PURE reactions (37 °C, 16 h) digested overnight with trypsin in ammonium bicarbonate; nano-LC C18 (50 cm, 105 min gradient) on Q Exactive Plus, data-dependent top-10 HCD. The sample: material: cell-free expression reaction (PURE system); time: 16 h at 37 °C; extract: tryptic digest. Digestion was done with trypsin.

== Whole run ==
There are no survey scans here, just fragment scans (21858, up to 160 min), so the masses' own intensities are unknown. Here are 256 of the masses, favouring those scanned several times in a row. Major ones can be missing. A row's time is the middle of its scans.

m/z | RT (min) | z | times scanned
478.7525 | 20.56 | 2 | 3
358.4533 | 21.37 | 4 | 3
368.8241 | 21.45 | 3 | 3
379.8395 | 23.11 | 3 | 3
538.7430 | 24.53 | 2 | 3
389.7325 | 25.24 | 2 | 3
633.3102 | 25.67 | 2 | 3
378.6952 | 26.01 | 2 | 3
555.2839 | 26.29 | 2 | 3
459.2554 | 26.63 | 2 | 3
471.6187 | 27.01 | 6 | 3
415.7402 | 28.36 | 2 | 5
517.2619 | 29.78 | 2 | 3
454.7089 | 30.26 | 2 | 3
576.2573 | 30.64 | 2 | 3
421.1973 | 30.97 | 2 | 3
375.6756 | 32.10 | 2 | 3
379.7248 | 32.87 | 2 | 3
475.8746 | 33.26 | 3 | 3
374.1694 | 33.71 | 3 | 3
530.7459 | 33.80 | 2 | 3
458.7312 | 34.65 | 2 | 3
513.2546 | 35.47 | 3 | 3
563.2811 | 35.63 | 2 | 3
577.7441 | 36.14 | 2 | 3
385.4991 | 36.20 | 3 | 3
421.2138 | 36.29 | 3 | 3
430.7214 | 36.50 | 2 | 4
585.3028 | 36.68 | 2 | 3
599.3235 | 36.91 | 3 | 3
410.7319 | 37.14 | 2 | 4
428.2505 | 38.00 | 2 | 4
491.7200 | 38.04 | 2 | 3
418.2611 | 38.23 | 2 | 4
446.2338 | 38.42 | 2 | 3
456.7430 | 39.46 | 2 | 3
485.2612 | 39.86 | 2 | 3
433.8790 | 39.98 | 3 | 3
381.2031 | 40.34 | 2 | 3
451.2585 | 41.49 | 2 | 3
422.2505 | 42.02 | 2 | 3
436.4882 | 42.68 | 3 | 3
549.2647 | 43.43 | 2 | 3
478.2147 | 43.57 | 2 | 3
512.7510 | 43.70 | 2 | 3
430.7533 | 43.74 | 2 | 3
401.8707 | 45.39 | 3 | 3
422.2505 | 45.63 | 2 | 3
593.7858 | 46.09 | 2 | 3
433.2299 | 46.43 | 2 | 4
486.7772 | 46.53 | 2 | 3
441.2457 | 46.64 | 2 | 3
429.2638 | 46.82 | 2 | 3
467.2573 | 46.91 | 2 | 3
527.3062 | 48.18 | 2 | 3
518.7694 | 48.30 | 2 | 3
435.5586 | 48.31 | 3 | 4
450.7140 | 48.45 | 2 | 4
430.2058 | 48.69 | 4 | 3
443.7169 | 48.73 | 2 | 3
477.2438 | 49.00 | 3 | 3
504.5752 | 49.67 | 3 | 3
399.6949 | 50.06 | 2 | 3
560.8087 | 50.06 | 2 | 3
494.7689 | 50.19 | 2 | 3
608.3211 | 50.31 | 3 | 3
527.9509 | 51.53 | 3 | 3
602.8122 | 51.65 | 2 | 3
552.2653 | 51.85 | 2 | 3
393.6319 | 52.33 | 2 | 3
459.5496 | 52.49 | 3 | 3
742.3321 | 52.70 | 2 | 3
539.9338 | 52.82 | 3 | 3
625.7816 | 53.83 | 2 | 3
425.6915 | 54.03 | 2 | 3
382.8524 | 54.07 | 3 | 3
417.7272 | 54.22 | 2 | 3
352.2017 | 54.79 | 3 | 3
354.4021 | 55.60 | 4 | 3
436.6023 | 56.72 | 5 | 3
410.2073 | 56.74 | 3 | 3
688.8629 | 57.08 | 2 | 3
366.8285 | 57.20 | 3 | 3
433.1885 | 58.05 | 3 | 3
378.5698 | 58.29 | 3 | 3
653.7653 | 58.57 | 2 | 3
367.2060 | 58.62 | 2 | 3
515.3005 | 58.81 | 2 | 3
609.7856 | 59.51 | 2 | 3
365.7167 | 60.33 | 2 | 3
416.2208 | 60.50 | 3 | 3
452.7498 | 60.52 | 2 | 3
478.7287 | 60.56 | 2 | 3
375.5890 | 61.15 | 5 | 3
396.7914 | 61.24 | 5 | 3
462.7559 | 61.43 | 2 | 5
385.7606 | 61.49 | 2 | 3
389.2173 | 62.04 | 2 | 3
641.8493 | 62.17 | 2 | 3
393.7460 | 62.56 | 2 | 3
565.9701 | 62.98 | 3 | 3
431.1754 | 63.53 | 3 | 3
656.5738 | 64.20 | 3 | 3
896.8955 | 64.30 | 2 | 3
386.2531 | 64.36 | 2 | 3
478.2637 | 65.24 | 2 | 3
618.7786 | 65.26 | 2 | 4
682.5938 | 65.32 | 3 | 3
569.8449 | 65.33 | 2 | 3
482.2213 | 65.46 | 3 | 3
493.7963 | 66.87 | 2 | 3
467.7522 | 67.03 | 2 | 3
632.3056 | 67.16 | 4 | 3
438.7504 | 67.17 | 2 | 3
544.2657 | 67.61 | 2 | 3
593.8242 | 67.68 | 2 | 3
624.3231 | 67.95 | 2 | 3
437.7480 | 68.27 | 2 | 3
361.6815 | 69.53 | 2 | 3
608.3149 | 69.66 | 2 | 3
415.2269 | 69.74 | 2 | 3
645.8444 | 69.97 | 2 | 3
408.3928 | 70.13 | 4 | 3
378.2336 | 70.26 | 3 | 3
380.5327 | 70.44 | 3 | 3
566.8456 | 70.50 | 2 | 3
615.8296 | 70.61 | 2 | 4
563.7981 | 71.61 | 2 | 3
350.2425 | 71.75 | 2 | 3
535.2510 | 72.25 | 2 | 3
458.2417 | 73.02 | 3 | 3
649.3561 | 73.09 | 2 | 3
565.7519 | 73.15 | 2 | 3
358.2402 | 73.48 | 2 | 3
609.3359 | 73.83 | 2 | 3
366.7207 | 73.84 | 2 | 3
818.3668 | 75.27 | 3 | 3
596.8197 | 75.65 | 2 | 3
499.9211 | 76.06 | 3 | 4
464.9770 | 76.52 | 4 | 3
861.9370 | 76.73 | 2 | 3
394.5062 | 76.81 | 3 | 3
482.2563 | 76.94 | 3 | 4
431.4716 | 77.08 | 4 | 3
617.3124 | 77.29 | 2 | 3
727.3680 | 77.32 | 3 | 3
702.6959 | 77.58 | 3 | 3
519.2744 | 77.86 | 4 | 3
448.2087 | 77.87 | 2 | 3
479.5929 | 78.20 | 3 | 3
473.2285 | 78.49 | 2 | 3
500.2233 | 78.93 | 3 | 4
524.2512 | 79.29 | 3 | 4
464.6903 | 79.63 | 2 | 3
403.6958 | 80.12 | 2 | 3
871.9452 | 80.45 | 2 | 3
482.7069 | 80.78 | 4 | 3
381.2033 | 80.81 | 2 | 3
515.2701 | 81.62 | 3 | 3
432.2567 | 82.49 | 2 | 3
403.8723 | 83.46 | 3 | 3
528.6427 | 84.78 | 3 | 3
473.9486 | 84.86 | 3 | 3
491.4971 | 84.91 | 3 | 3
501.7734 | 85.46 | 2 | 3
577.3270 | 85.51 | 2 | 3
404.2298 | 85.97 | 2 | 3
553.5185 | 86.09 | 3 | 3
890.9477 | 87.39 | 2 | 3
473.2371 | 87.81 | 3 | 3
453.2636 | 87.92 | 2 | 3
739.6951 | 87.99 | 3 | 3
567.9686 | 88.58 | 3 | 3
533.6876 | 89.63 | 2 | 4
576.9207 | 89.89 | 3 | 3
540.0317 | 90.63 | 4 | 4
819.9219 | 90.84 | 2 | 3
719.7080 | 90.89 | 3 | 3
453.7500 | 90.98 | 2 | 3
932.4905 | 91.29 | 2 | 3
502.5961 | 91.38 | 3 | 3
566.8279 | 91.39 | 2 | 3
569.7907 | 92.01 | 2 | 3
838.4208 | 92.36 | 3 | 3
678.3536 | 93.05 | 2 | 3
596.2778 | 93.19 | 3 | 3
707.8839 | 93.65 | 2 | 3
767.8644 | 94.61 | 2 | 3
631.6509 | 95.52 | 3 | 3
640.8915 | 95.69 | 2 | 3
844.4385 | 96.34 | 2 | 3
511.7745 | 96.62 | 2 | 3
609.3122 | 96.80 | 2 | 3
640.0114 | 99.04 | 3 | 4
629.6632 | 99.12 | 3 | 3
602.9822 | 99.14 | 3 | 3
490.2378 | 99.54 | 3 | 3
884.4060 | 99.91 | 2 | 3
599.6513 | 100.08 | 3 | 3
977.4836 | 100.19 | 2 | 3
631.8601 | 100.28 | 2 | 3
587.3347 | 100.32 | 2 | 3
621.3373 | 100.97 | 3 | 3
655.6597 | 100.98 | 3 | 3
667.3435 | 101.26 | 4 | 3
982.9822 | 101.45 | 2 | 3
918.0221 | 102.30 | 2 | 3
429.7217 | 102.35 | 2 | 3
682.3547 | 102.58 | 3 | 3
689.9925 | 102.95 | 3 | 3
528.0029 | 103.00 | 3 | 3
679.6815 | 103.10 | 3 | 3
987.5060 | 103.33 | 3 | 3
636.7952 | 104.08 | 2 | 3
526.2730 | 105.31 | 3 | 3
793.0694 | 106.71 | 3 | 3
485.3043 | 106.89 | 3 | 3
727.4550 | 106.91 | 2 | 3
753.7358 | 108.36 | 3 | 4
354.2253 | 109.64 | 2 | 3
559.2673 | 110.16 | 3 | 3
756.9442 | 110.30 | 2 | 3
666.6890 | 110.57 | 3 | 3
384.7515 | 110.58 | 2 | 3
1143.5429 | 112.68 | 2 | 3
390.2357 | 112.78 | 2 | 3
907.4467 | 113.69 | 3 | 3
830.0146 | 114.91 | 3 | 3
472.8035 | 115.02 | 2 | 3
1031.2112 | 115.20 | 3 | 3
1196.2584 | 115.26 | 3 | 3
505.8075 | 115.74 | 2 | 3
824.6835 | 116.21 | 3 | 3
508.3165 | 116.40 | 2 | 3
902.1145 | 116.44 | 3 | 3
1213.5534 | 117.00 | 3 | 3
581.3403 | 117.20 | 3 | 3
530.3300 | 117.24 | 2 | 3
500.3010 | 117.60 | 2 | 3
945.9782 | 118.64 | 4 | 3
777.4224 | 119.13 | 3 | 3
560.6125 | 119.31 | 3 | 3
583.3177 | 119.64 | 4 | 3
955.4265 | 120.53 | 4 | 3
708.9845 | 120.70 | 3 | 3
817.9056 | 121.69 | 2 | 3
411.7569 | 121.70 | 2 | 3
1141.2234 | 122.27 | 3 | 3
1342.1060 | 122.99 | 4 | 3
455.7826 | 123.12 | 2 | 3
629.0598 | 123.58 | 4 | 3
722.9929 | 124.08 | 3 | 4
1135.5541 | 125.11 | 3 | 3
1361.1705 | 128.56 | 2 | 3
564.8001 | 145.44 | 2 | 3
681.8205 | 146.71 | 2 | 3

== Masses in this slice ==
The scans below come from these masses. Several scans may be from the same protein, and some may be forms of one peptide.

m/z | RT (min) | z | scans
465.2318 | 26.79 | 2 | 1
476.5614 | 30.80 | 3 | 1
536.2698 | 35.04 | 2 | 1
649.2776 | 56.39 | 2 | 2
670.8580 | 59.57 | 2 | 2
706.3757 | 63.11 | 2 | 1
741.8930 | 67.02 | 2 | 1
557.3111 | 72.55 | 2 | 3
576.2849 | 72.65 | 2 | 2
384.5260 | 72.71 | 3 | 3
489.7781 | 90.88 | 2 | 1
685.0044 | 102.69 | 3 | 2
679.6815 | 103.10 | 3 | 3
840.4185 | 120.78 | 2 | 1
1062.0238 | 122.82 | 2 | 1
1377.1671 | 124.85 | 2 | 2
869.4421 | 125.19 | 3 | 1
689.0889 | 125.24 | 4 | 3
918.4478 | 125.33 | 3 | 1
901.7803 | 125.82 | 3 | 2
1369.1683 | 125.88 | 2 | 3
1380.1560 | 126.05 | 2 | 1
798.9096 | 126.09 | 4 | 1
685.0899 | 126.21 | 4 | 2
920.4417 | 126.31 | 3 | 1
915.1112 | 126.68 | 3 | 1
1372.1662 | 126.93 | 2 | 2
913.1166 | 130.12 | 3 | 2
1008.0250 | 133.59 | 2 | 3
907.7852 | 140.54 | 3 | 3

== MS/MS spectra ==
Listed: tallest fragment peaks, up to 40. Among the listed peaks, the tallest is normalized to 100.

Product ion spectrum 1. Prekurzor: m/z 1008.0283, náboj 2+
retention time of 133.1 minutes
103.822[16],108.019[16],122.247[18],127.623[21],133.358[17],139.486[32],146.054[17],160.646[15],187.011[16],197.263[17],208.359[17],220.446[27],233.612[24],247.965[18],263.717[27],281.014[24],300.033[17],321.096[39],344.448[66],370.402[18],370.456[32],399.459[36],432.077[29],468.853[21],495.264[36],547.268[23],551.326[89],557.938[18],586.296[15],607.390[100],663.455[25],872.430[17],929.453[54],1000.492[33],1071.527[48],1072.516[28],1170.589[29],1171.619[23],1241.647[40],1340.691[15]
Assigned peaks: y5 = 547.268; b7-H2O = 586.296; y8 = 872.430; y9 = 929.453; y10 = 1000.492; y11 = 1071.527; y12 = 1170.589; y13 = 1241.647; y14 = 1340.691
Top candidate: FGVSAAAAVAVAAGPVEAAEEK
Confidence: high, 90%

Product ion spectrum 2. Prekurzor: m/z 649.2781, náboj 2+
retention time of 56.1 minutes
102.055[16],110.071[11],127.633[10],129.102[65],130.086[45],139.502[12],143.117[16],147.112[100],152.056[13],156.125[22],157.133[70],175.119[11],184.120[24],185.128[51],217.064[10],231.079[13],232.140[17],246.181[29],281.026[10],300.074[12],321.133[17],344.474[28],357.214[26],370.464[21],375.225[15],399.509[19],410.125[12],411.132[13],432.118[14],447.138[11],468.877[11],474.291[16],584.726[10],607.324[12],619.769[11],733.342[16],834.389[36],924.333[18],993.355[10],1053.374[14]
Assigned peaks: imm E = 102.055; y1-H2O = 129.102; y1-NH3 = 130.086; y1 = 147.112; a2 = 157.133; b2 = 185.128; y2 = 246.181; y3-H2O = 357.214; y3 = 375.225; y4 = 474.291
Top candidate: ALEEAGAEVEVK and an iron(III) ion in place of three protons (+52.911 Da), position not fixed by the fragments
Confidence: low, 40%

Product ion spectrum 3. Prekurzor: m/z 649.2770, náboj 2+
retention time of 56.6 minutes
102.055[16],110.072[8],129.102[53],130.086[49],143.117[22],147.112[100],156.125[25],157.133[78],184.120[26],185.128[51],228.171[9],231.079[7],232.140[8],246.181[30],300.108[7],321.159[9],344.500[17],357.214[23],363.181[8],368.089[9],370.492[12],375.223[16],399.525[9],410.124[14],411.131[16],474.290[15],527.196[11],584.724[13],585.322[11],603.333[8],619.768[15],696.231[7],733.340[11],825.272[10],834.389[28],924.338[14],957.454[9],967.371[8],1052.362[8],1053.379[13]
Assigned peaks: imm E = 102.055; y1-H2O = 129.102; y1-NH3 = 130.086; y1 = 147.112; a2 = 157.133; b2 = 185.128; y2-H2O = 228.171; y2 = 246.181; y3-H2O = 357.214; y3 = 375.223; y4 = 474.290; y5-H2O = 585.322; y5 = 603.333; b10 = 1052.362
Top candidate: ALEEAGAEVEVK plus an iron(III) ion in place of three protons (+52.911 Da), site not determined
Confidence: high, 90%

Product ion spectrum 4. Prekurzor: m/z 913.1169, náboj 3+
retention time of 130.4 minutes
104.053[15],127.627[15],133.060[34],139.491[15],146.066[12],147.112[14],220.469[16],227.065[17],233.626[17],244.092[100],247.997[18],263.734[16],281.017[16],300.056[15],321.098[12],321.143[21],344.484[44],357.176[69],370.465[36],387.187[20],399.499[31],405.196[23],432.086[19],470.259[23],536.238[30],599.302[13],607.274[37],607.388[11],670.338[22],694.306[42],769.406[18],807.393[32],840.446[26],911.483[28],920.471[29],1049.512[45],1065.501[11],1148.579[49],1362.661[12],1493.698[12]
Assigned peaks: imm M = 104.053; y1 = 147.112; b2-NH3 = 227.065; b2 = 244.092; b3 = 357.176; y3-H2O = 387.187; y3 = 405.196; b4 = 470.259; y4 = 536.238; b5 = 599.302; y5 = 607.274; b6 = 670.338; y6 = 694.306; b7 = 769.406; y7 = 807.393; b8 = 840.446; b9 = 911.483; y8 = 920.471; y9 = 1049.512; y10 = 1148.579
Top candidate: DQIIEAVAAM[+15.9949]SVMDVVELISAMEEK
Confidence: moderate, 70%
Alternative assignments: DQIIEAVAAMSVM[+15.9949]DVVELISAMEEK - very low, 30%

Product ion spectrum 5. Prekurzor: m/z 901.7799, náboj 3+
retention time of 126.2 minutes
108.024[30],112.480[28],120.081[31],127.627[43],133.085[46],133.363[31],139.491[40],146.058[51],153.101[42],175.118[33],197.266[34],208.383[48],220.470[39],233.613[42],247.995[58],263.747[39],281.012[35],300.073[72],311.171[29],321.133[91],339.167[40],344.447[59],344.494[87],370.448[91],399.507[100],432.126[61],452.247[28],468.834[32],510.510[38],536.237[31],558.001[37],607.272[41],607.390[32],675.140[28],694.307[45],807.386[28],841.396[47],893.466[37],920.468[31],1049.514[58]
Assigned peaks: a3 = 311.171; b3 = 339.167; b4 = 452.247; y4 = 536.237; y5 = 607.272; y6 = 694.307; y7 = 807.386; b9 = 893.466; y8 = 920.468; y9 = 1049.514
Top candidate: D[-18.0106]QIIEAVAAMSVMDVVELISAMEEK
Confidence: low, 40%

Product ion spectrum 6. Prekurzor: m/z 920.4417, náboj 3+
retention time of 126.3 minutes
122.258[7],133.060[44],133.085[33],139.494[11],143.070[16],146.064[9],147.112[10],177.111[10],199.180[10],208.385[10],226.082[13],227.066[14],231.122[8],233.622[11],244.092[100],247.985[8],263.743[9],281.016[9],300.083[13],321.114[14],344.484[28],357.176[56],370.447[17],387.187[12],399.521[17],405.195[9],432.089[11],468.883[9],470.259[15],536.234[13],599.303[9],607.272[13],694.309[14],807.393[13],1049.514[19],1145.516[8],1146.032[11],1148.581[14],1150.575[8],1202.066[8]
Assigned peaks: y1 = 147.112; b2-H2O = 226.082; b2-NH3 = 227.066; b2 = 244.092; b3 = 357.176; y3-H2O = 387.187; y3 = 405.195; b4 = 470.259; y4 = 536.234; b5 = 599.303; y5 = 607.272; y6 = 694.309; y7 = 807.393; y9 = 1049.514; y21^2+ = 1145.516; y10 = 1148.581; y22^2+ = 1202.066
Top candidate: DQIIEAVAAMSVM[+15.9949]DVVELISAMEEK + a sodium ion in place of a proton (+21.982 Da) (site open)
Confidence: low, 45%
Alternative assignments: DQIIEAVAAM[+15.9949]SVMDVVELISAMEEK plus a sodium ion in place of a proton (+21.982 Da), site not determined - low, 45%

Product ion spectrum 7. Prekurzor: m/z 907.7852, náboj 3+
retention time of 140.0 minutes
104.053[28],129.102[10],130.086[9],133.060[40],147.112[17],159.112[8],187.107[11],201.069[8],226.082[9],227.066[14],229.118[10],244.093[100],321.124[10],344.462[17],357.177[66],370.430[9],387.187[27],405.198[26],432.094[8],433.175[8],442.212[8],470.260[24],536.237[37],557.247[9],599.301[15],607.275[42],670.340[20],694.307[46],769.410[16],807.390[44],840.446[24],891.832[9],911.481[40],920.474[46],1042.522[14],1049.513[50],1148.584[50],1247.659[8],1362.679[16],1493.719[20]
Assigned peaks: imm M = 104.053; y1-H2O = 129.102; y1-NH3 = 130.086; y1 = 147.112; internal SV-CO = 159.112; internal SV = 187.107; b2-H2O = 226.082; b2-NH3 = 227.066; internal VE = 229.118; b2 = 244.093; b3 = 357.177; y3-H2O = 387.187; y3 = 405.198; internal SVMD = 433.175; b4 = 470.260; y4 = 536.237; b5 = 599.301; y5 = 607.275; b6 = 670.340; y6 = 694.307; b7 = 769.410; y7 = 807.390; b8 = 840.446; b9 = 911.481; y8 = 920.474; b10 = 1042.522; y9 = 1049.513; y10 = 1148.584; y11 = 1247.659; y12 = 1362.679; y13 = 1493.719
Top candidate: DQIIEAVAAMSVMDVVELISAMEEK
Confidence: very high, 99%

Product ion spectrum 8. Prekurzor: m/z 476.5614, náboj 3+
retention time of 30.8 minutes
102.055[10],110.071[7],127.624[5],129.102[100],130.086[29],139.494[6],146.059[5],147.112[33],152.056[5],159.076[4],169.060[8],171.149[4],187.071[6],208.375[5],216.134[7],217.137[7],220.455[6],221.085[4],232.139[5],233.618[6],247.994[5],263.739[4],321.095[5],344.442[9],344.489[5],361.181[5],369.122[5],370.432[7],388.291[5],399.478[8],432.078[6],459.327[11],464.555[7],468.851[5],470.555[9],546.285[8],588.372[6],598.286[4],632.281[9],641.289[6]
Assigned peaks: a1 = 102.055; y1-H2O = 129.102; y1-NH3 = 130.086; y1 = 147.112; a2 = 159.076; b2-H2O = 169.060; b2 = 187.071; y3 = 388.291; y4 = 459.327; parent-H2O^3+ = 470.555; y5 = 588.372; b6-H2O = 598.286; b12-H2O^2+ = 632.281; b12^2+ = 641.289
Top candidate: EGVSKDDAEALKK with a calcium ion in place of two protons (+37.947 Da); the site is not settled
Confidence: low, 40%

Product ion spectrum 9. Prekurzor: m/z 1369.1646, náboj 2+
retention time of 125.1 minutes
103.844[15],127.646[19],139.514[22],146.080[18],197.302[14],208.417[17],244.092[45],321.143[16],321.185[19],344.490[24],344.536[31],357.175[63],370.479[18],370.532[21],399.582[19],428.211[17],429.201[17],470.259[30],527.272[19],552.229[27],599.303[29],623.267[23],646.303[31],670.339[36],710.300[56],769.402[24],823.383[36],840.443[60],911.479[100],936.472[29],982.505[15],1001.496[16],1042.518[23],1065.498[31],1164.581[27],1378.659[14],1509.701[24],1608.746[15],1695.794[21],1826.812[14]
Relative to scan 7, the neutral mass is about 15.98 Da heavier. Recurring here: that scan's b3, b4, b5, b6, b7, b8, b9 and b10. Shifted by that mass: that scan's y4 to 552.229, y5 to 623.267, y6 to 710.300, y7 to 823.383, y8 to 936.472.
Assigned peaks: b2 = 244.092; b3 = 357.175; b4 = 470.259; y4 = 552.229; b5 = 599.303; y5 = 623.267; y6-CH4SO = 646.303; b6 = 670.339; y6 = 710.300; b7 = 769.402; y7 = 823.383; b8 = 840.443; b9 = 911.479; y8 = 936.472; b10 = 1042.518; y9 = 1065.498; y10 = 1164.581; y12 = 1378.659; y13 = 1509.701; y15 = 1695.794
Top candidate: DQIIEAVAAMSVMDVVELISAM[+15.9949]EEK
Confidence: high, 90%

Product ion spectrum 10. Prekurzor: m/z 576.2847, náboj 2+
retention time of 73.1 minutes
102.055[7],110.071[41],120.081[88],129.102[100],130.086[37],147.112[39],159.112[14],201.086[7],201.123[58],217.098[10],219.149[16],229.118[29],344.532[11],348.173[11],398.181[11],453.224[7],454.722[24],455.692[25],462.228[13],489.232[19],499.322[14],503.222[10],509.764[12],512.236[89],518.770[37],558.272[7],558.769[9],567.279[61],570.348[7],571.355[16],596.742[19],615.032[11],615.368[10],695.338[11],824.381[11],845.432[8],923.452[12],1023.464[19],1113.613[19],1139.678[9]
Assigned peaks: none made
Top candidate: no peptide assigned

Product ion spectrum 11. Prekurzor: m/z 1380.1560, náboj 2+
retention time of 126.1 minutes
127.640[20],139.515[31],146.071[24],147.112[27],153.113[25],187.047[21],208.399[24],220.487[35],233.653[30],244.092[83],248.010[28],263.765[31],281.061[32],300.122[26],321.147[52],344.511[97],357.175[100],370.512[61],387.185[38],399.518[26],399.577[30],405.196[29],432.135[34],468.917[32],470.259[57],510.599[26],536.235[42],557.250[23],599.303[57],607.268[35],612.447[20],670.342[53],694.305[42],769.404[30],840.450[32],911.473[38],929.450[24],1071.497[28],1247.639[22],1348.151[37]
Relative to scan 7, the neutral mass is about 37.96 Da heavier. Shared peaks include scan 7's b8, b9, y1, y3, y4, y5, y6 and y11.
Assigned peaks: y1 = 147.112; b2 = 244.092; b3 = 357.175; y3-H2O = 387.185; y3 = 405.196; b4 = 470.259; y4 = 536.235; b5 = 599.303; y5 = 607.268; b6 = 670.342; y6 = 694.305; b7 = 769.404; b8 = 840.450; b9 = 911.473; y11 = 1247.639
Top candidate: DQIIEAVAAMSVMDVVELISAMEEK and a potassium ion in place of a proton (+37.956 Da), position not fixed by the fragments
Confidence: high, 90%

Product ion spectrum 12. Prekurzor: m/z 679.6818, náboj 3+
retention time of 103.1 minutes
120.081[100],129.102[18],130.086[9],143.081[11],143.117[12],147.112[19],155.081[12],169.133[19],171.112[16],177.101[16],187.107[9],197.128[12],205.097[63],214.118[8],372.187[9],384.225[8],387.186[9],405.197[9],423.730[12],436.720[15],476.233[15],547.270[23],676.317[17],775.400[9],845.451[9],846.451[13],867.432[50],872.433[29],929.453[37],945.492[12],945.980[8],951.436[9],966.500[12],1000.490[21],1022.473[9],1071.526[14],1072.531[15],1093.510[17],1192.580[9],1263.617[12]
Assigned peaks: none made
Top candidate: none found

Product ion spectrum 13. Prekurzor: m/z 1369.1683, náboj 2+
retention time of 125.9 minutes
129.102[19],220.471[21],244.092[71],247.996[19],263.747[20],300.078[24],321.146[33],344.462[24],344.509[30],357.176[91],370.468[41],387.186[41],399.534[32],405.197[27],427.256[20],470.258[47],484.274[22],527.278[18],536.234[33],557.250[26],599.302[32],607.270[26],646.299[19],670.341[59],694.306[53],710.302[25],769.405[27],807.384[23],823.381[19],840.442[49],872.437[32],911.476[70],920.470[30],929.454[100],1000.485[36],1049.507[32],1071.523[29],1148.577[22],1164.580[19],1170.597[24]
The same precursor as scan 9. A modification may sit on another residue here, which would move the fragments between the two sites. The peaks in common include scan 9's b2, b3, b4, b5, b6, b7, b8 and b9.
Assigned peaks: y1-H2O = 129.102; b2 = 244.092; b3 = 357.176; y3-H2O = 387.186; y3 = 405.197; internal IIEA = 427.256; b4 = 470.258; internal QIIE = 484.274; y4 = 536.234; b5 = 599.302; y5 = 607.270; b6 = 670.341; y6 = 694.306; b7 = 769.405; y7 = 807.384; b8 = 840.442; b9 = 911.476; y8 = 920.470; y9 = 1049.507; y10 = 1148.577
Top candidate: DQIIEAVAAMSVM[+15.9949]DVVELISAMEEK
Confidence: high, 85%
Alternative assignments: DQIIEAVAAM[+15.9949]SVMDVVELISAMEEK - very low, 15%

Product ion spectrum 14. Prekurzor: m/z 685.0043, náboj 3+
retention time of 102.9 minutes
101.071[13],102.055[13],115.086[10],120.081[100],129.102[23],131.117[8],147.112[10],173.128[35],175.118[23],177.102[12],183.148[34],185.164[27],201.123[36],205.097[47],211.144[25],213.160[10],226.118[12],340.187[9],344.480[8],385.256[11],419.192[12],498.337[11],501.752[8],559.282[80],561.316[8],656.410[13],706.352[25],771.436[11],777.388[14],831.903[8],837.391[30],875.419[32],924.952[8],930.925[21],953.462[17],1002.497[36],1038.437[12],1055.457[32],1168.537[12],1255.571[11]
Assigned peaks: imm E = 102.055; imm F = 120.081; y1-H2O = 129.102; y1 = 147.112; a2 = 177.102; b2 = 205.097; internal AGP = 226.118; y18^2+ = 831.903; y19^2+ = 875.419; y20^2+ = 924.952; y21^2+ = 953.462; y10 = 1038.437
Top candidate: FGVSAAAAVAVAAGPVEAAEEK with a calcium ion in place of two protons (+37.947 Da); the site is not settled
Confidence: low, 40%

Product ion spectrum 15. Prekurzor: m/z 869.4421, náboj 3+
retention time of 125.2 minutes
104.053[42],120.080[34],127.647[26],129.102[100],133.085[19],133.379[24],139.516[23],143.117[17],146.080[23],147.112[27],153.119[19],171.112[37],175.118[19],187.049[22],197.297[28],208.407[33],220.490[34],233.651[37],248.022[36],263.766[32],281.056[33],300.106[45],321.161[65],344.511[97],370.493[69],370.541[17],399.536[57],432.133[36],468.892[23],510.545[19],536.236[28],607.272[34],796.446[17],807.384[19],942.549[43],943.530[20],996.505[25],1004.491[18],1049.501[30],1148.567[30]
Relative to scan 7, this peptide measures about 115.03 Da lighter. The peaks in common include scan 7's y1, y4, y5, y7, y9 and y10. Moved by the same mass: scan 7's b9 to 796.446 (b8 here).
Assigned peaks: imm M = 104.053; y1-H2O = 129.102; y1 = 147.112; y4 = 536.236; y5 = 607.272; b8 = 796.446; y7 = 807.384; b10-H2O = 996.505; y9 = 1049.501; y10 = 1148.567
Top candidate: QIIEAVAAMSVMDVVELISAMEEK
Confidence: high, 90%

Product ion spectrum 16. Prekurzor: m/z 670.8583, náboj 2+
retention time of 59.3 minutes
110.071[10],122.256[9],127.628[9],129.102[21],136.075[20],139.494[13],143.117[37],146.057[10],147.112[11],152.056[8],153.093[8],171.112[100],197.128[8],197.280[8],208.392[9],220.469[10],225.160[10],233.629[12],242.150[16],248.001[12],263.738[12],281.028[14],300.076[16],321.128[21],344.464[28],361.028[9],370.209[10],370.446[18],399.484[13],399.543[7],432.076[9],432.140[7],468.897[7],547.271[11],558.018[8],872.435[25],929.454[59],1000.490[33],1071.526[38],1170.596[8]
Against scan 1, the neutral mass is about 674.34 Da lighter. Recurring here: scan 1's y5, y8, y9, y10, y11 and y12.
Assigned peaks: y1-H2O = 129.102; a2 = 143.117; y1 = 147.112; b2 = 171.112; internal PV = 197.128; internal AVA = 242.150; y5 = 547.271; y8 = 872.435; y9 = 929.454; y10 = 1000.490; y11 = 1071.526; y12 = 1170.596
Top candidate: VAVAAGPVEAAEEK
Confidence: very high, 99%

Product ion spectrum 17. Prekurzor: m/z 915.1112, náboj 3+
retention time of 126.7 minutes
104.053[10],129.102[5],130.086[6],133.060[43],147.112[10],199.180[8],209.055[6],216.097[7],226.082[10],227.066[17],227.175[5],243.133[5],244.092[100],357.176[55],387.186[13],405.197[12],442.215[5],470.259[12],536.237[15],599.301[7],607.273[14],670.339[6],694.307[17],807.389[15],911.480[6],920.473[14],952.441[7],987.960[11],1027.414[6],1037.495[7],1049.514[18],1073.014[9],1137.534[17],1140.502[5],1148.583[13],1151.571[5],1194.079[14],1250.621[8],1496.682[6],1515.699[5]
Against scan 7, the neutral mass is about 21.98 Da heavier. The peaks in common include that scan's y3, y4, y5, y6, y7, y8, y9 and y10. Moved by the same mass: that scan's y13 to 1515.699.
Assigned peaks: imm M = 104.053; y1-H2O = 129.102; y1-NH3 = 130.086; y1 = 147.112; internal II-CO = 199.180; a2 = 216.097; b2-H2O = 226.082; b2-NH3 = 227.066; internal II = 227.175; internal IE = 243.133; b2 = 244.092; b3 = 357.176; y3-H2O = 387.186; y3 = 405.197; b4 = 470.259; y4 = 536.237; b5 = 599.301; y5 = 607.273; b6 = 670.339; y6 = 694.307; y7 = 807.389; b9 = 911.480; y8 = 920.473; y17^2+ = 952.441; y18^2+ = 987.960; y19^2+ = 1037.495; y9 = 1049.514; y20^2+ = 1073.014; y21^2+ = 1137.534; y10 = 1148.583; y22^2+ = 1194.079; y23^2+ = 1250.621; b14 = 1496.682; y13 = 1515.699
Top candidate: DQIIEAVAAMSVMDVVELISAMEEK plus a sodium ion in place of a proton (+21.982 Da), site not determined
Confidence: high, 90%

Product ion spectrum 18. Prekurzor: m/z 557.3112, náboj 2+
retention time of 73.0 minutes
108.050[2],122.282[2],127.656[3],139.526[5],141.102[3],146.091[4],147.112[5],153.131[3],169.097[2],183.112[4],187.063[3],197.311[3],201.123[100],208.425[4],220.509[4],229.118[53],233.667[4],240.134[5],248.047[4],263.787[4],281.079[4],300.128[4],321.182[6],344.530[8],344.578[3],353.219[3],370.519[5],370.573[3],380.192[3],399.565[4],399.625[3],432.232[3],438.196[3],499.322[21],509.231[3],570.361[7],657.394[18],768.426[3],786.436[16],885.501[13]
Assigned peaks: internal AP-CO = 141.102; y1 = 147.112; internal AP = 169.097; a2 = 201.123; b2 = 229.118; internal APA = 240.134; internal PAAL = 353.219; y5 = 499.322; y6 = 570.361; y7 = 657.394; y8-H2O = 768.426; y8 = 786.436; y9 = 885.501
Top candidate: DLVESAPAALK
Confidence: very high, 99%

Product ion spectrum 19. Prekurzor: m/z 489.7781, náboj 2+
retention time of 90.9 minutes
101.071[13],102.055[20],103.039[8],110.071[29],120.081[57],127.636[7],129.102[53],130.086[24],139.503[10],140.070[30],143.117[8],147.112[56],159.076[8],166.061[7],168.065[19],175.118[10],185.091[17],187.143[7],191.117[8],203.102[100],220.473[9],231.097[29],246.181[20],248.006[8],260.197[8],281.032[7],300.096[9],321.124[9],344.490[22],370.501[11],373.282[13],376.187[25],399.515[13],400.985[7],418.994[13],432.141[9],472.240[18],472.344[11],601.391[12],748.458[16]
Assigned peaks: none made
Top candidate: unidentified

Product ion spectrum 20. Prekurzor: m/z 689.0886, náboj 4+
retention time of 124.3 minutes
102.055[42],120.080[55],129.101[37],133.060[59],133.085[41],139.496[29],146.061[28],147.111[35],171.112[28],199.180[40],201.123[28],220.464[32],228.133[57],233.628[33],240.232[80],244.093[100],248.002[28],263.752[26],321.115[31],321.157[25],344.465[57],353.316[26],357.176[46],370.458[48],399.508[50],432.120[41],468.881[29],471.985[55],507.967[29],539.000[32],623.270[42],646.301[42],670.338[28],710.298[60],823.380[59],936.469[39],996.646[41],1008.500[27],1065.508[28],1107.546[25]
Assigned peaks: imm E = 102.055; y1-H2O = 129.101; y1 = 147.111; b2 = 244.093; b3 = 357.176; y5 = 623.270; y6-CH4SO = 646.301; b6 = 670.338; y6 = 710.298; y7 = 823.380; y8 = 936.469; y9 = 1065.508
Top candidate: DQIIEAVAAM[+15.9949]SVMDVVELISAM[+15.9949]EEK
Confidence: low, 50%
Alternative assignments: DQIIEAVAAMSVM[+15.9949]DVVELISAM[+15.9949]EEK - low, 40%

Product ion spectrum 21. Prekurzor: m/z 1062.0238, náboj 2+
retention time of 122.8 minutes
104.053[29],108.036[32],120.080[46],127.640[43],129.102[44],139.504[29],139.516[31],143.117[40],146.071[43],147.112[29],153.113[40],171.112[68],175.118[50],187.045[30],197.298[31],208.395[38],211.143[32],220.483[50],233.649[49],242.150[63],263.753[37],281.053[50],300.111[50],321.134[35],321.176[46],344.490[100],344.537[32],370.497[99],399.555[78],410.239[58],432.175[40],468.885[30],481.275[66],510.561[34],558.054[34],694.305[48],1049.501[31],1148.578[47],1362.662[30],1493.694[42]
Against scan 15, the neutral mass is about 483.27 Da lighter. Shared peaks include scan 15's y1, y9 and y10.
Assigned peaks: imm M = 104.053; y1-H2O = 129.102; a2 = 143.117; y1 = 147.112; b2 = 171.112; b3 = 242.150; y6 = 694.305; y9 = 1049.501; y10 = 1148.578; y12 = 1362.662; y13 = 1493.694
Top candidate: AVAAMSVMDVVELISAMEEK
Confidence: high, 90%

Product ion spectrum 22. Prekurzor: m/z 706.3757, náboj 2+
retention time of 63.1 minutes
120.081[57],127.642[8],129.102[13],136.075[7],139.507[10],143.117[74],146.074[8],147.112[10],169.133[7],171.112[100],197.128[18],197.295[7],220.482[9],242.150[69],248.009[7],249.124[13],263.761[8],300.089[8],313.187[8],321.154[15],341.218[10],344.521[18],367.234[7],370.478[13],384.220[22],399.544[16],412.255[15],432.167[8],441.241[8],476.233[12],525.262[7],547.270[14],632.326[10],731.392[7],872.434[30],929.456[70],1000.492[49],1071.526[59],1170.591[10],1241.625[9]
Compared with scan 16, this peptide measures about 71.03 Da heavier. Shared peaks include that scan's y1, y5, y8, y9, y10, y11 and y12. Shifted by that mass: that scan's b2 to 242.150 (b3 here).
Assigned peaks: y1-H2O = 129.102; a2 = 143.117; y1 = 147.112; internal PV-CO = 169.133; b2 = 171.112; internal PV = 197.128; b3 = 242.150; internal AVAA = 313.187; b4 = 341.218; b5 = 412.255; y4 = 476.233; y5 = 547.270; y8 = 872.434; y9 = 929.456; y10 = 1000.492; y11 = 1071.526; y12 = 1170.591; y13 = 1241.625
Top candidate: AVAVAAGPVEAAEEK
Confidence: very high, 99%

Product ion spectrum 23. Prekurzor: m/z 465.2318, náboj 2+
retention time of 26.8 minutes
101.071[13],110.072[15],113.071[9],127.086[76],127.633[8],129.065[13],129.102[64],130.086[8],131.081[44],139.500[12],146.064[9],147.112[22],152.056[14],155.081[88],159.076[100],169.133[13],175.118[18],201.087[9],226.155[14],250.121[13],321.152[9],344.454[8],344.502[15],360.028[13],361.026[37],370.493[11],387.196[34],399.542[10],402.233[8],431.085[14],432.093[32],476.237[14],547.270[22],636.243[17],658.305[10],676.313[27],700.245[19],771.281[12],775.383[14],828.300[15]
Compared with scan 22, the neutral mass is about 482.29 Da lighter. The peaks in common include scan 22's y1, y4 and y5.
Assigned peaks: a2 = 127.086; y1-H2O = 129.102; y1-NH3 = 130.086; y1 = 147.112; b2 = 155.081; a3 = 226.155; y4 = 476.237; y5 = 547.270; y6-H2O = 658.305; y6 = 676.313; y7 = 775.383
Top candidate: GPVEAAEEK
Confidence: very high, 99%

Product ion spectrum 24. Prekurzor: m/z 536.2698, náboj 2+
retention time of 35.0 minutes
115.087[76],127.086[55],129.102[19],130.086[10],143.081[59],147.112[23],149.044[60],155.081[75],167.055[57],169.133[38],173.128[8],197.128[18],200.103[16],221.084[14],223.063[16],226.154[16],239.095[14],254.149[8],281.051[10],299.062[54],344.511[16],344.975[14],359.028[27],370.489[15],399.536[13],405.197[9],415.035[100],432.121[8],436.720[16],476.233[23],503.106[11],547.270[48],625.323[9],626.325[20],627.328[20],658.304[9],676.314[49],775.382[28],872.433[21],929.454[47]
Against scan 23, this peptide measures about 142.08 Da heavier. The peaks in common include that scan's y1, y4, y5, y6 and y7.
Assigned peaks: a2 = 115.087; y1-H2O = 129.102; y1-NH3 = 130.086; b2 = 143.081; y1 = 147.112; b3 = 200.103; internal GPV = 254.149; y3 = 405.197; y8^2+ = 436.720; y4 = 476.233; y5 = 547.270; y6-H2O = 658.304; y6 = 676.314; y7 = 775.382; y8 = 872.433; y9 = 929.454
Top candidate: AAGPVEAAEEK
Confidence: very high, 99%

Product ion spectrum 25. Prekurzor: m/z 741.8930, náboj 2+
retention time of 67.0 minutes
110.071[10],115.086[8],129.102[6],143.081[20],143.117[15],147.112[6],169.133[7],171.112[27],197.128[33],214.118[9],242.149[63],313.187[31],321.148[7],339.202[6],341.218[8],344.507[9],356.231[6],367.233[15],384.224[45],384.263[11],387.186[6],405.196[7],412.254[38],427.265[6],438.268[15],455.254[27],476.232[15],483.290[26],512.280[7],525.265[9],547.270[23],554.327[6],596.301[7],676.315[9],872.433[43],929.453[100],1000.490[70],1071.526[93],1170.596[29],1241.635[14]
Compared with scan 22, this peptide measures about 71.03 Da heavier. The peaks in common include that scan's y4, y5, y8, y9, y10, y11, y12 and y13. Moved by the same mass: scan 22's b2 to 242.149 (b3 here), b3 to 313.187 (b4 here), b4 to 412.254 (b5 here), b5 to 483.290 (b6 here).
Assigned peaks: a2 = 115.086; y1-H2O = 129.102; b2 = 143.081; internal AV-CO = 143.117; y1 = 147.112; internal PV-CO = 169.133; internal AV = 171.112; internal PV = 197.128; b3 = 242.149; b4 = 313.187; internal AVAV = 341.218; y3-H2O = 387.186; y3 = 405.196; b5 = 412.254; y4 = 476.232; b6 = 483.290; y5 = 547.270; b7 = 554.327; y6 = 676.315; y8 = 872.433; y9 = 929.453; y10 = 1000.490; y11 = 1071.526; y12 = 1170.596; y13 = 1241.635
Top candidate: AAVAVAAGPVEAAEEK
Confidence: very high, 99%

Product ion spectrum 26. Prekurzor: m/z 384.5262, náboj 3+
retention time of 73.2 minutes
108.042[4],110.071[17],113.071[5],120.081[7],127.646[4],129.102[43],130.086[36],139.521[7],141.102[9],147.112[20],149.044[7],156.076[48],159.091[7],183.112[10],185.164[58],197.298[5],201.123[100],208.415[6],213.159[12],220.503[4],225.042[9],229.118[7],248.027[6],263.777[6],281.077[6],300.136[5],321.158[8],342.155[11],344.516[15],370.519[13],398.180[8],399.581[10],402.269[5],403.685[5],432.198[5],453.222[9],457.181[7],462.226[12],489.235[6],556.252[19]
Assigned peaks: none made
Top candidate: none found

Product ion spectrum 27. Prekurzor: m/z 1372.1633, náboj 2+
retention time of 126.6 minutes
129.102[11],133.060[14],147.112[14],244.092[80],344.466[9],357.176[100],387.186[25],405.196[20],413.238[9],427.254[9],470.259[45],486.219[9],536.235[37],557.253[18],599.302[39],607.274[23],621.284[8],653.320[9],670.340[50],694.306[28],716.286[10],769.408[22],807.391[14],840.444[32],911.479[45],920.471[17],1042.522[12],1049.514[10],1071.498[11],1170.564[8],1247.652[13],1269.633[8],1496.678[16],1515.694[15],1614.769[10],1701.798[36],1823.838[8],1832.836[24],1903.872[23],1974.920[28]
The same neutral mass as scan 17, at another charge and at about the same time. Shared peaks include scan 17's y3, y4, y5, y6, y7, y8, y9 and y13.
Assigned peaks: y1-H2O = 129.102; y1 = 147.112; b2 = 244.092; b3 = 357.176; y3-H2O = 387.186; y3 = 405.196; internal IEAV = 413.238; internal IIEA = 427.254; b4 = 470.259; y4 = 536.235; b5 = 599.302; y5 = 607.274; b6-NH3 = 653.320; b6 = 670.340; y6 = 694.306; b7 = 769.408; y7 = 807.391; b8 = 840.444; b9 = 911.479; y8 = 920.471; b10 = 1042.522; y9 = 1049.514; y11 = 1247.652; b14 = 1496.678; y13 = 1515.694; y14 = 1614.769; y15 = 1701.798; b17 = 1823.838; y16 = 1832.836; y17 = 1903.872; y18 = 1974.920
Top candidate: DQIIEAVAAMSVMDVVELISAMEEK, carrying a sodium ion in place of a proton (+21.982 Da) at an undetermined site
Confidence: high, 90%

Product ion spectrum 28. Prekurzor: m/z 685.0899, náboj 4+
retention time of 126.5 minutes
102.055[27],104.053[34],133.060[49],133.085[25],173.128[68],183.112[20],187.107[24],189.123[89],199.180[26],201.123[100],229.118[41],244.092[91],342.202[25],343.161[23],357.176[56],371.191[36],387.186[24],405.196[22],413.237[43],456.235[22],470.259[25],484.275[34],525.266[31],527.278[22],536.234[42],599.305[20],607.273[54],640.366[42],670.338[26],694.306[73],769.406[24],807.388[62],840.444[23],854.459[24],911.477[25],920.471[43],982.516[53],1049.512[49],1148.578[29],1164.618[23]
The same neutral mass as scan 13, in a different charge state. Shared peaks include that scan's y3, y4, y5, y6, y7, y8, y9 and y10.
Assigned peaks: imm E = 102.055; imm M = 104.053; internal IS-CO = 173.128; internal IS-H2O = 183.112; internal SV = 187.107; internal IS = 201.123; b2 = 244.092; b3 = 357.176; internal EAVA = 371.191; y3-H2O = 387.186; y3 = 405.196; b4 = 470.259; y9^2+ = 525.266; y4 = 536.234; b5 = 599.305; y5 = 607.273; b6 = 670.338; y6 = 694.306; b7 = 769.406; y7 = 807.388; b8 = 840.444; b9 = 911.477; y8 = 920.471; y9 = 1049.512; y10 = 1148.578
Top candidate: DQIIEAVAAMSVM[+15.9949]DVVELISAMEEK
Confidence: low, 55%
Alternative assignments: DQIIEAVAAM[+15.9949]SVMDVVELISAMEEK - low, 45%
Likely co-fragmented peptide: LDLAAGVDVQISLG/2 at m/z 685.88, with y2 = 189.123; b2 = 229.118; b3 = 342.202; b4 = 413.237; b5 = 484.275; b7 = 640.366; b9 = 854.459; b10 = 982.516

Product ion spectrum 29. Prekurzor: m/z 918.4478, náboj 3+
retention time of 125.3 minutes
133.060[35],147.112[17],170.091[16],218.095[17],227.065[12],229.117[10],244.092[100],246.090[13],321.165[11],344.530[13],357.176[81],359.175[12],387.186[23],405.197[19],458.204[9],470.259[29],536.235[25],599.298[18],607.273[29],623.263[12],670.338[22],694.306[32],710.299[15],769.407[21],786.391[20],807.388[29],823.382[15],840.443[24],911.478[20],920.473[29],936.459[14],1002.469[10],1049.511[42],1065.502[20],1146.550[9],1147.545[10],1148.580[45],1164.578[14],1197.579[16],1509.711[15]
Relative to scan 13, the neutral mass is about 16.00 Da heavier. Shared peaks include that scan's y3, y4, y5, y6, y7, y8, y9 and y10.
Assigned peaks: y1 = 147.112; b2-NH3 = 227.065; internal VE = 229.117; b2 = 244.092; b3 = 357.176; y3-H2O = 387.186; y3 = 405.197; b4 = 470.259; y4 = 536.235; b5 = 599.298; y5 = 607.273; b6 = 670.338; y6 = 694.306; b7 = 769.407; y7 = 807.388; b8 = 840.443; b9 = 911.478; y8 = 920.473; y9 = 1049.511; y10 = 1148.580; y13 = 1509.711
Top candidate: DQIIEAVAAM[+15.9949]SVM[+15.9949]DVVELISAMEEK
Confidence: very high, 98%

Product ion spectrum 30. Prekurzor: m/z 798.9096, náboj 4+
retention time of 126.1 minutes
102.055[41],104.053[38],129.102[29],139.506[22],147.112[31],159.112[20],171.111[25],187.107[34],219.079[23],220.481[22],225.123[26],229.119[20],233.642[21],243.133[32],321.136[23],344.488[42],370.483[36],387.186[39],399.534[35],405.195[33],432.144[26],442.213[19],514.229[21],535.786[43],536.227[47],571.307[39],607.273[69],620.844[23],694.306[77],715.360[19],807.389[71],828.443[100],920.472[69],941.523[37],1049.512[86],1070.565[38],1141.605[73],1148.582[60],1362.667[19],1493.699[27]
Against scan 7, this peptide measures about 471.28 Da heavier. Shared peaks include scan 7's y3, y5, y6, y7, y8, y9, y10 and y12. Moved by the same mass: that scan's b2 to 715.360 (b6 here), b3 to 828.443 (b7 here), b4 to 941.523 (b8 here), b5 to 1070.565 (b9 here), b6 to 1141.605 (b10 here).
Assigned peaks: a1 = 102.055; imm M = 104.053; y1-H2O = 129.102; y1 = 147.112; internal SV-CO = 159.112; internal AV = 171.111; internal SV = 187.107; internal MS = 219.079; b2-H2O = 225.123; internal VE = 229.119; b2 = 243.133; y3-H2O = 387.186; y3 = 405.195; b9^2+ = 535.786; b10^2+ = 571.307; y5 = 607.273; b11^2+ = 620.844; y6 = 694.306; b6 = 715.360; y7 = 807.389; b7 = 828.443; y8 = 920.472; b8 = 941.523; y9 = 1049.512; b9 = 1070.565; b10 = 1141.605; y10 = 1148.582; y12 = 1362.667
Top candidate: [+42.0106]-SITKDQIIEAVAAMSVMDVVELISAMEEK
Confidence: very high, 99%

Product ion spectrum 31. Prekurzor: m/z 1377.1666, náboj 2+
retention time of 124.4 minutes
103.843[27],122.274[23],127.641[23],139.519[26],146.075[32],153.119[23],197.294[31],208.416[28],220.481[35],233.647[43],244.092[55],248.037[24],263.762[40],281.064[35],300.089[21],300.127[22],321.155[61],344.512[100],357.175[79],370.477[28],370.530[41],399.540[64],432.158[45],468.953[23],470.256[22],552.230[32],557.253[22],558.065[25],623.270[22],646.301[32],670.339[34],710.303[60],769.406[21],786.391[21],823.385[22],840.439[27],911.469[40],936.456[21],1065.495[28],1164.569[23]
Same neutral mass as scan 29, in a different charge state. A modification may sit on another residue here, which would move the fragments between the two sites. The peaks in common include scan 29's b2, b3, b4, b6, b7, b8 and b9.
Assigned peaks: b2 = 244.092; b3 = 357.175; b4 = 470.256; y4 = 552.230; y5 = 623.270; y6-CH4SO = 646.301; b6 = 670.339; y6 = 710.303; b7 = 769.406; y7 = 823.385; b8 = 840.439; b9 = 911.469; y8 = 936.456; y9 = 1065.495; y10 = 1164.569
Top candidate: DQIIEAVAAMSVM[+15.9949]DVVELISAM[+15.9949]EEK
Confidence: high, 85%
Alternative assignments: DQIIEAVAAM[+15.9949]SVMDVVELISAM[+15.9949]EEK - very low, 15%

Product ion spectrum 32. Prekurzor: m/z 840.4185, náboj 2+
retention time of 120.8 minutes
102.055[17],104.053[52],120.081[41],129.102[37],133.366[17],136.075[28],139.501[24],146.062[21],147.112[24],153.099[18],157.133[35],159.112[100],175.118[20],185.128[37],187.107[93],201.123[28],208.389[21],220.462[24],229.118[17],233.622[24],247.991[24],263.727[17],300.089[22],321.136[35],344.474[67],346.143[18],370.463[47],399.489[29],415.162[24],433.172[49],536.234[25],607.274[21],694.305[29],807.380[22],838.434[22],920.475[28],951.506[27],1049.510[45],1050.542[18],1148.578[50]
Compared with scan 21, this peptide measures about 443.21 Da lighter. The peaks in common include that scan's y1, y6, y9 and y10.
Assigned peaks: imm E = 102.055; imm M = 104.053; y1-H2O = 129.102; y1 = 147.112; a2 = 159.112; b2 = 187.107; internal IS = 201.123; internal VE = 229.118; internal VMD = 346.143; b4-H2O = 415.162; b4 = 433.172; y4 = 536.234; y5 = 607.274; y6 = 694.305; y7 = 807.380; y8 = 920.475; y9 = 1049.510; y10 = 1148.578
Top candidate: SVMDVVELISAMEEK
Confidence: very high, 99%

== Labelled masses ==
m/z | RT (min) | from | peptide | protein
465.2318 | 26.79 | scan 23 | GPVEAAEEK | rplL
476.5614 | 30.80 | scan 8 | EGVSKDDAEALKK and a calcium ion in place of two protons (+37.947 Da), position not fixed by the fragments (only a guess) | rplL, if the peptide is right
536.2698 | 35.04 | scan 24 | AAGPVEAAEEK | rplL
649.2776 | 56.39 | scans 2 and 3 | ALEEAGAEVEVK with an iron(III) ion in place of three protons (+52.911 Da) (unlocalised) | rplL
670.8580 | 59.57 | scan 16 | VAVAAGPVEAAEEK | rplL
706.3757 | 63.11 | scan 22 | AVAVAAGPVEAAEEK | rplL
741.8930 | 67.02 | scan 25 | AAVAVAAGPVEAAEEK | rplL
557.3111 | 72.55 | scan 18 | DLVESAPAALK | rplL
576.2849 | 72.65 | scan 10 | unlabelled | -
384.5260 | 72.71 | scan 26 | unlabelled | -
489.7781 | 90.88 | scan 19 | unlabelled | -
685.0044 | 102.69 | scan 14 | FGVSAAAAVAVAAGPVEAAEEK with a calcium ion in place of two protons (+37.947 Da); the site is not settled (only a guess) | rplL, if the peptide is right
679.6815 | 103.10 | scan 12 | unlabelled | -
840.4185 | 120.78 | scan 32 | SVMDVVELISAMEEK | rplL
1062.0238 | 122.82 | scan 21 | AVAAMSVMDVVELISAMEEK | rplL
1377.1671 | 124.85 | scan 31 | DQIIEAVAAMSVM[+15.9949]DVVELISAM[+15.9949]EEK (site uncertain) | rplL
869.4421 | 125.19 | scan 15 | QIIEAVAAMSVMDVVELISAMEEK | rplL
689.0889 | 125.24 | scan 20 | DQIIEAVAAM[+15.9949]SVMDVVELISAM[+15.9949]EEK (site uncertain) | rplL
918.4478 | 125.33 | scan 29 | DQIIEAVAAM[+15.9949]SVM[+15.9949]DVVELISAMEEK | rplL
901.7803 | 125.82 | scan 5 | D[-18.0106]QIIEAVAAMSVMDVVELISAMEEK (only a guess) | rplL, if the peptide is right
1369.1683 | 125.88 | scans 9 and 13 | DQIIEAVAAMSVMDVVELISAM[+15.9949]EEK | rplL
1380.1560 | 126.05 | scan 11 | DQIIEAVAAMSVMDVVELISAMEEK + a potassium ion in place of a proton (+37.956 Da) (site open) | rplL
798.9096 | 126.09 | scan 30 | [+42.0106]-SITKDQIIEAVAAMSVMDVVELISAMEEK | rplL
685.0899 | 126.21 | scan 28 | DQIIEAVAAMSVM[+15.9949]DVVELISAMEEK (site uncertain) | rplL
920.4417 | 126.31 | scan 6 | DQIIEAVAAMSVM[+15.9949]DVVELISAMEEK plus a sodium ion in place of a proton (+21.982 Da), site not determined (site uncertain) | rplL
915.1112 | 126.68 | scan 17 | DQIIEAVAAMSVMDVVELISAMEEK plus a sodium ion in place of a proton (+21.982 Da), site not determined | rplL
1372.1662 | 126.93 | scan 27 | DQIIEAVAAMSVMDVVELISAMEEK with a sodium ion in place of a proton (+21.982 Da); the site is not settled | rplL
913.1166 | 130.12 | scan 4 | DQIIEAVAAM[+15.9949]SVMDVVELISAMEEK (site uncertain) | rplL
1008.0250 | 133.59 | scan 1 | FGVSAAAAVAVAAGPVEAAEEK | rplL
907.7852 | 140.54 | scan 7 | DQIIEAVAAMSVMDVVELISAMEEK | rplL

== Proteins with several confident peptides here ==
- Scans 1, 3, 4, 6, 7, 9, 11, 13, 15, 16, 17, 18, 20, 21, 22, 23, 24, 25, 27, 28, 29, 30, 31 and 32: 13 peptides of Large ribosomal subunit protein bL12 (rplL, P0A7K4, Escherichia coli). These scans cover residues 2-52, 86-96 and 110-121 of its 121 residues. Scans 2, 5, 8 and 14 may belong here too.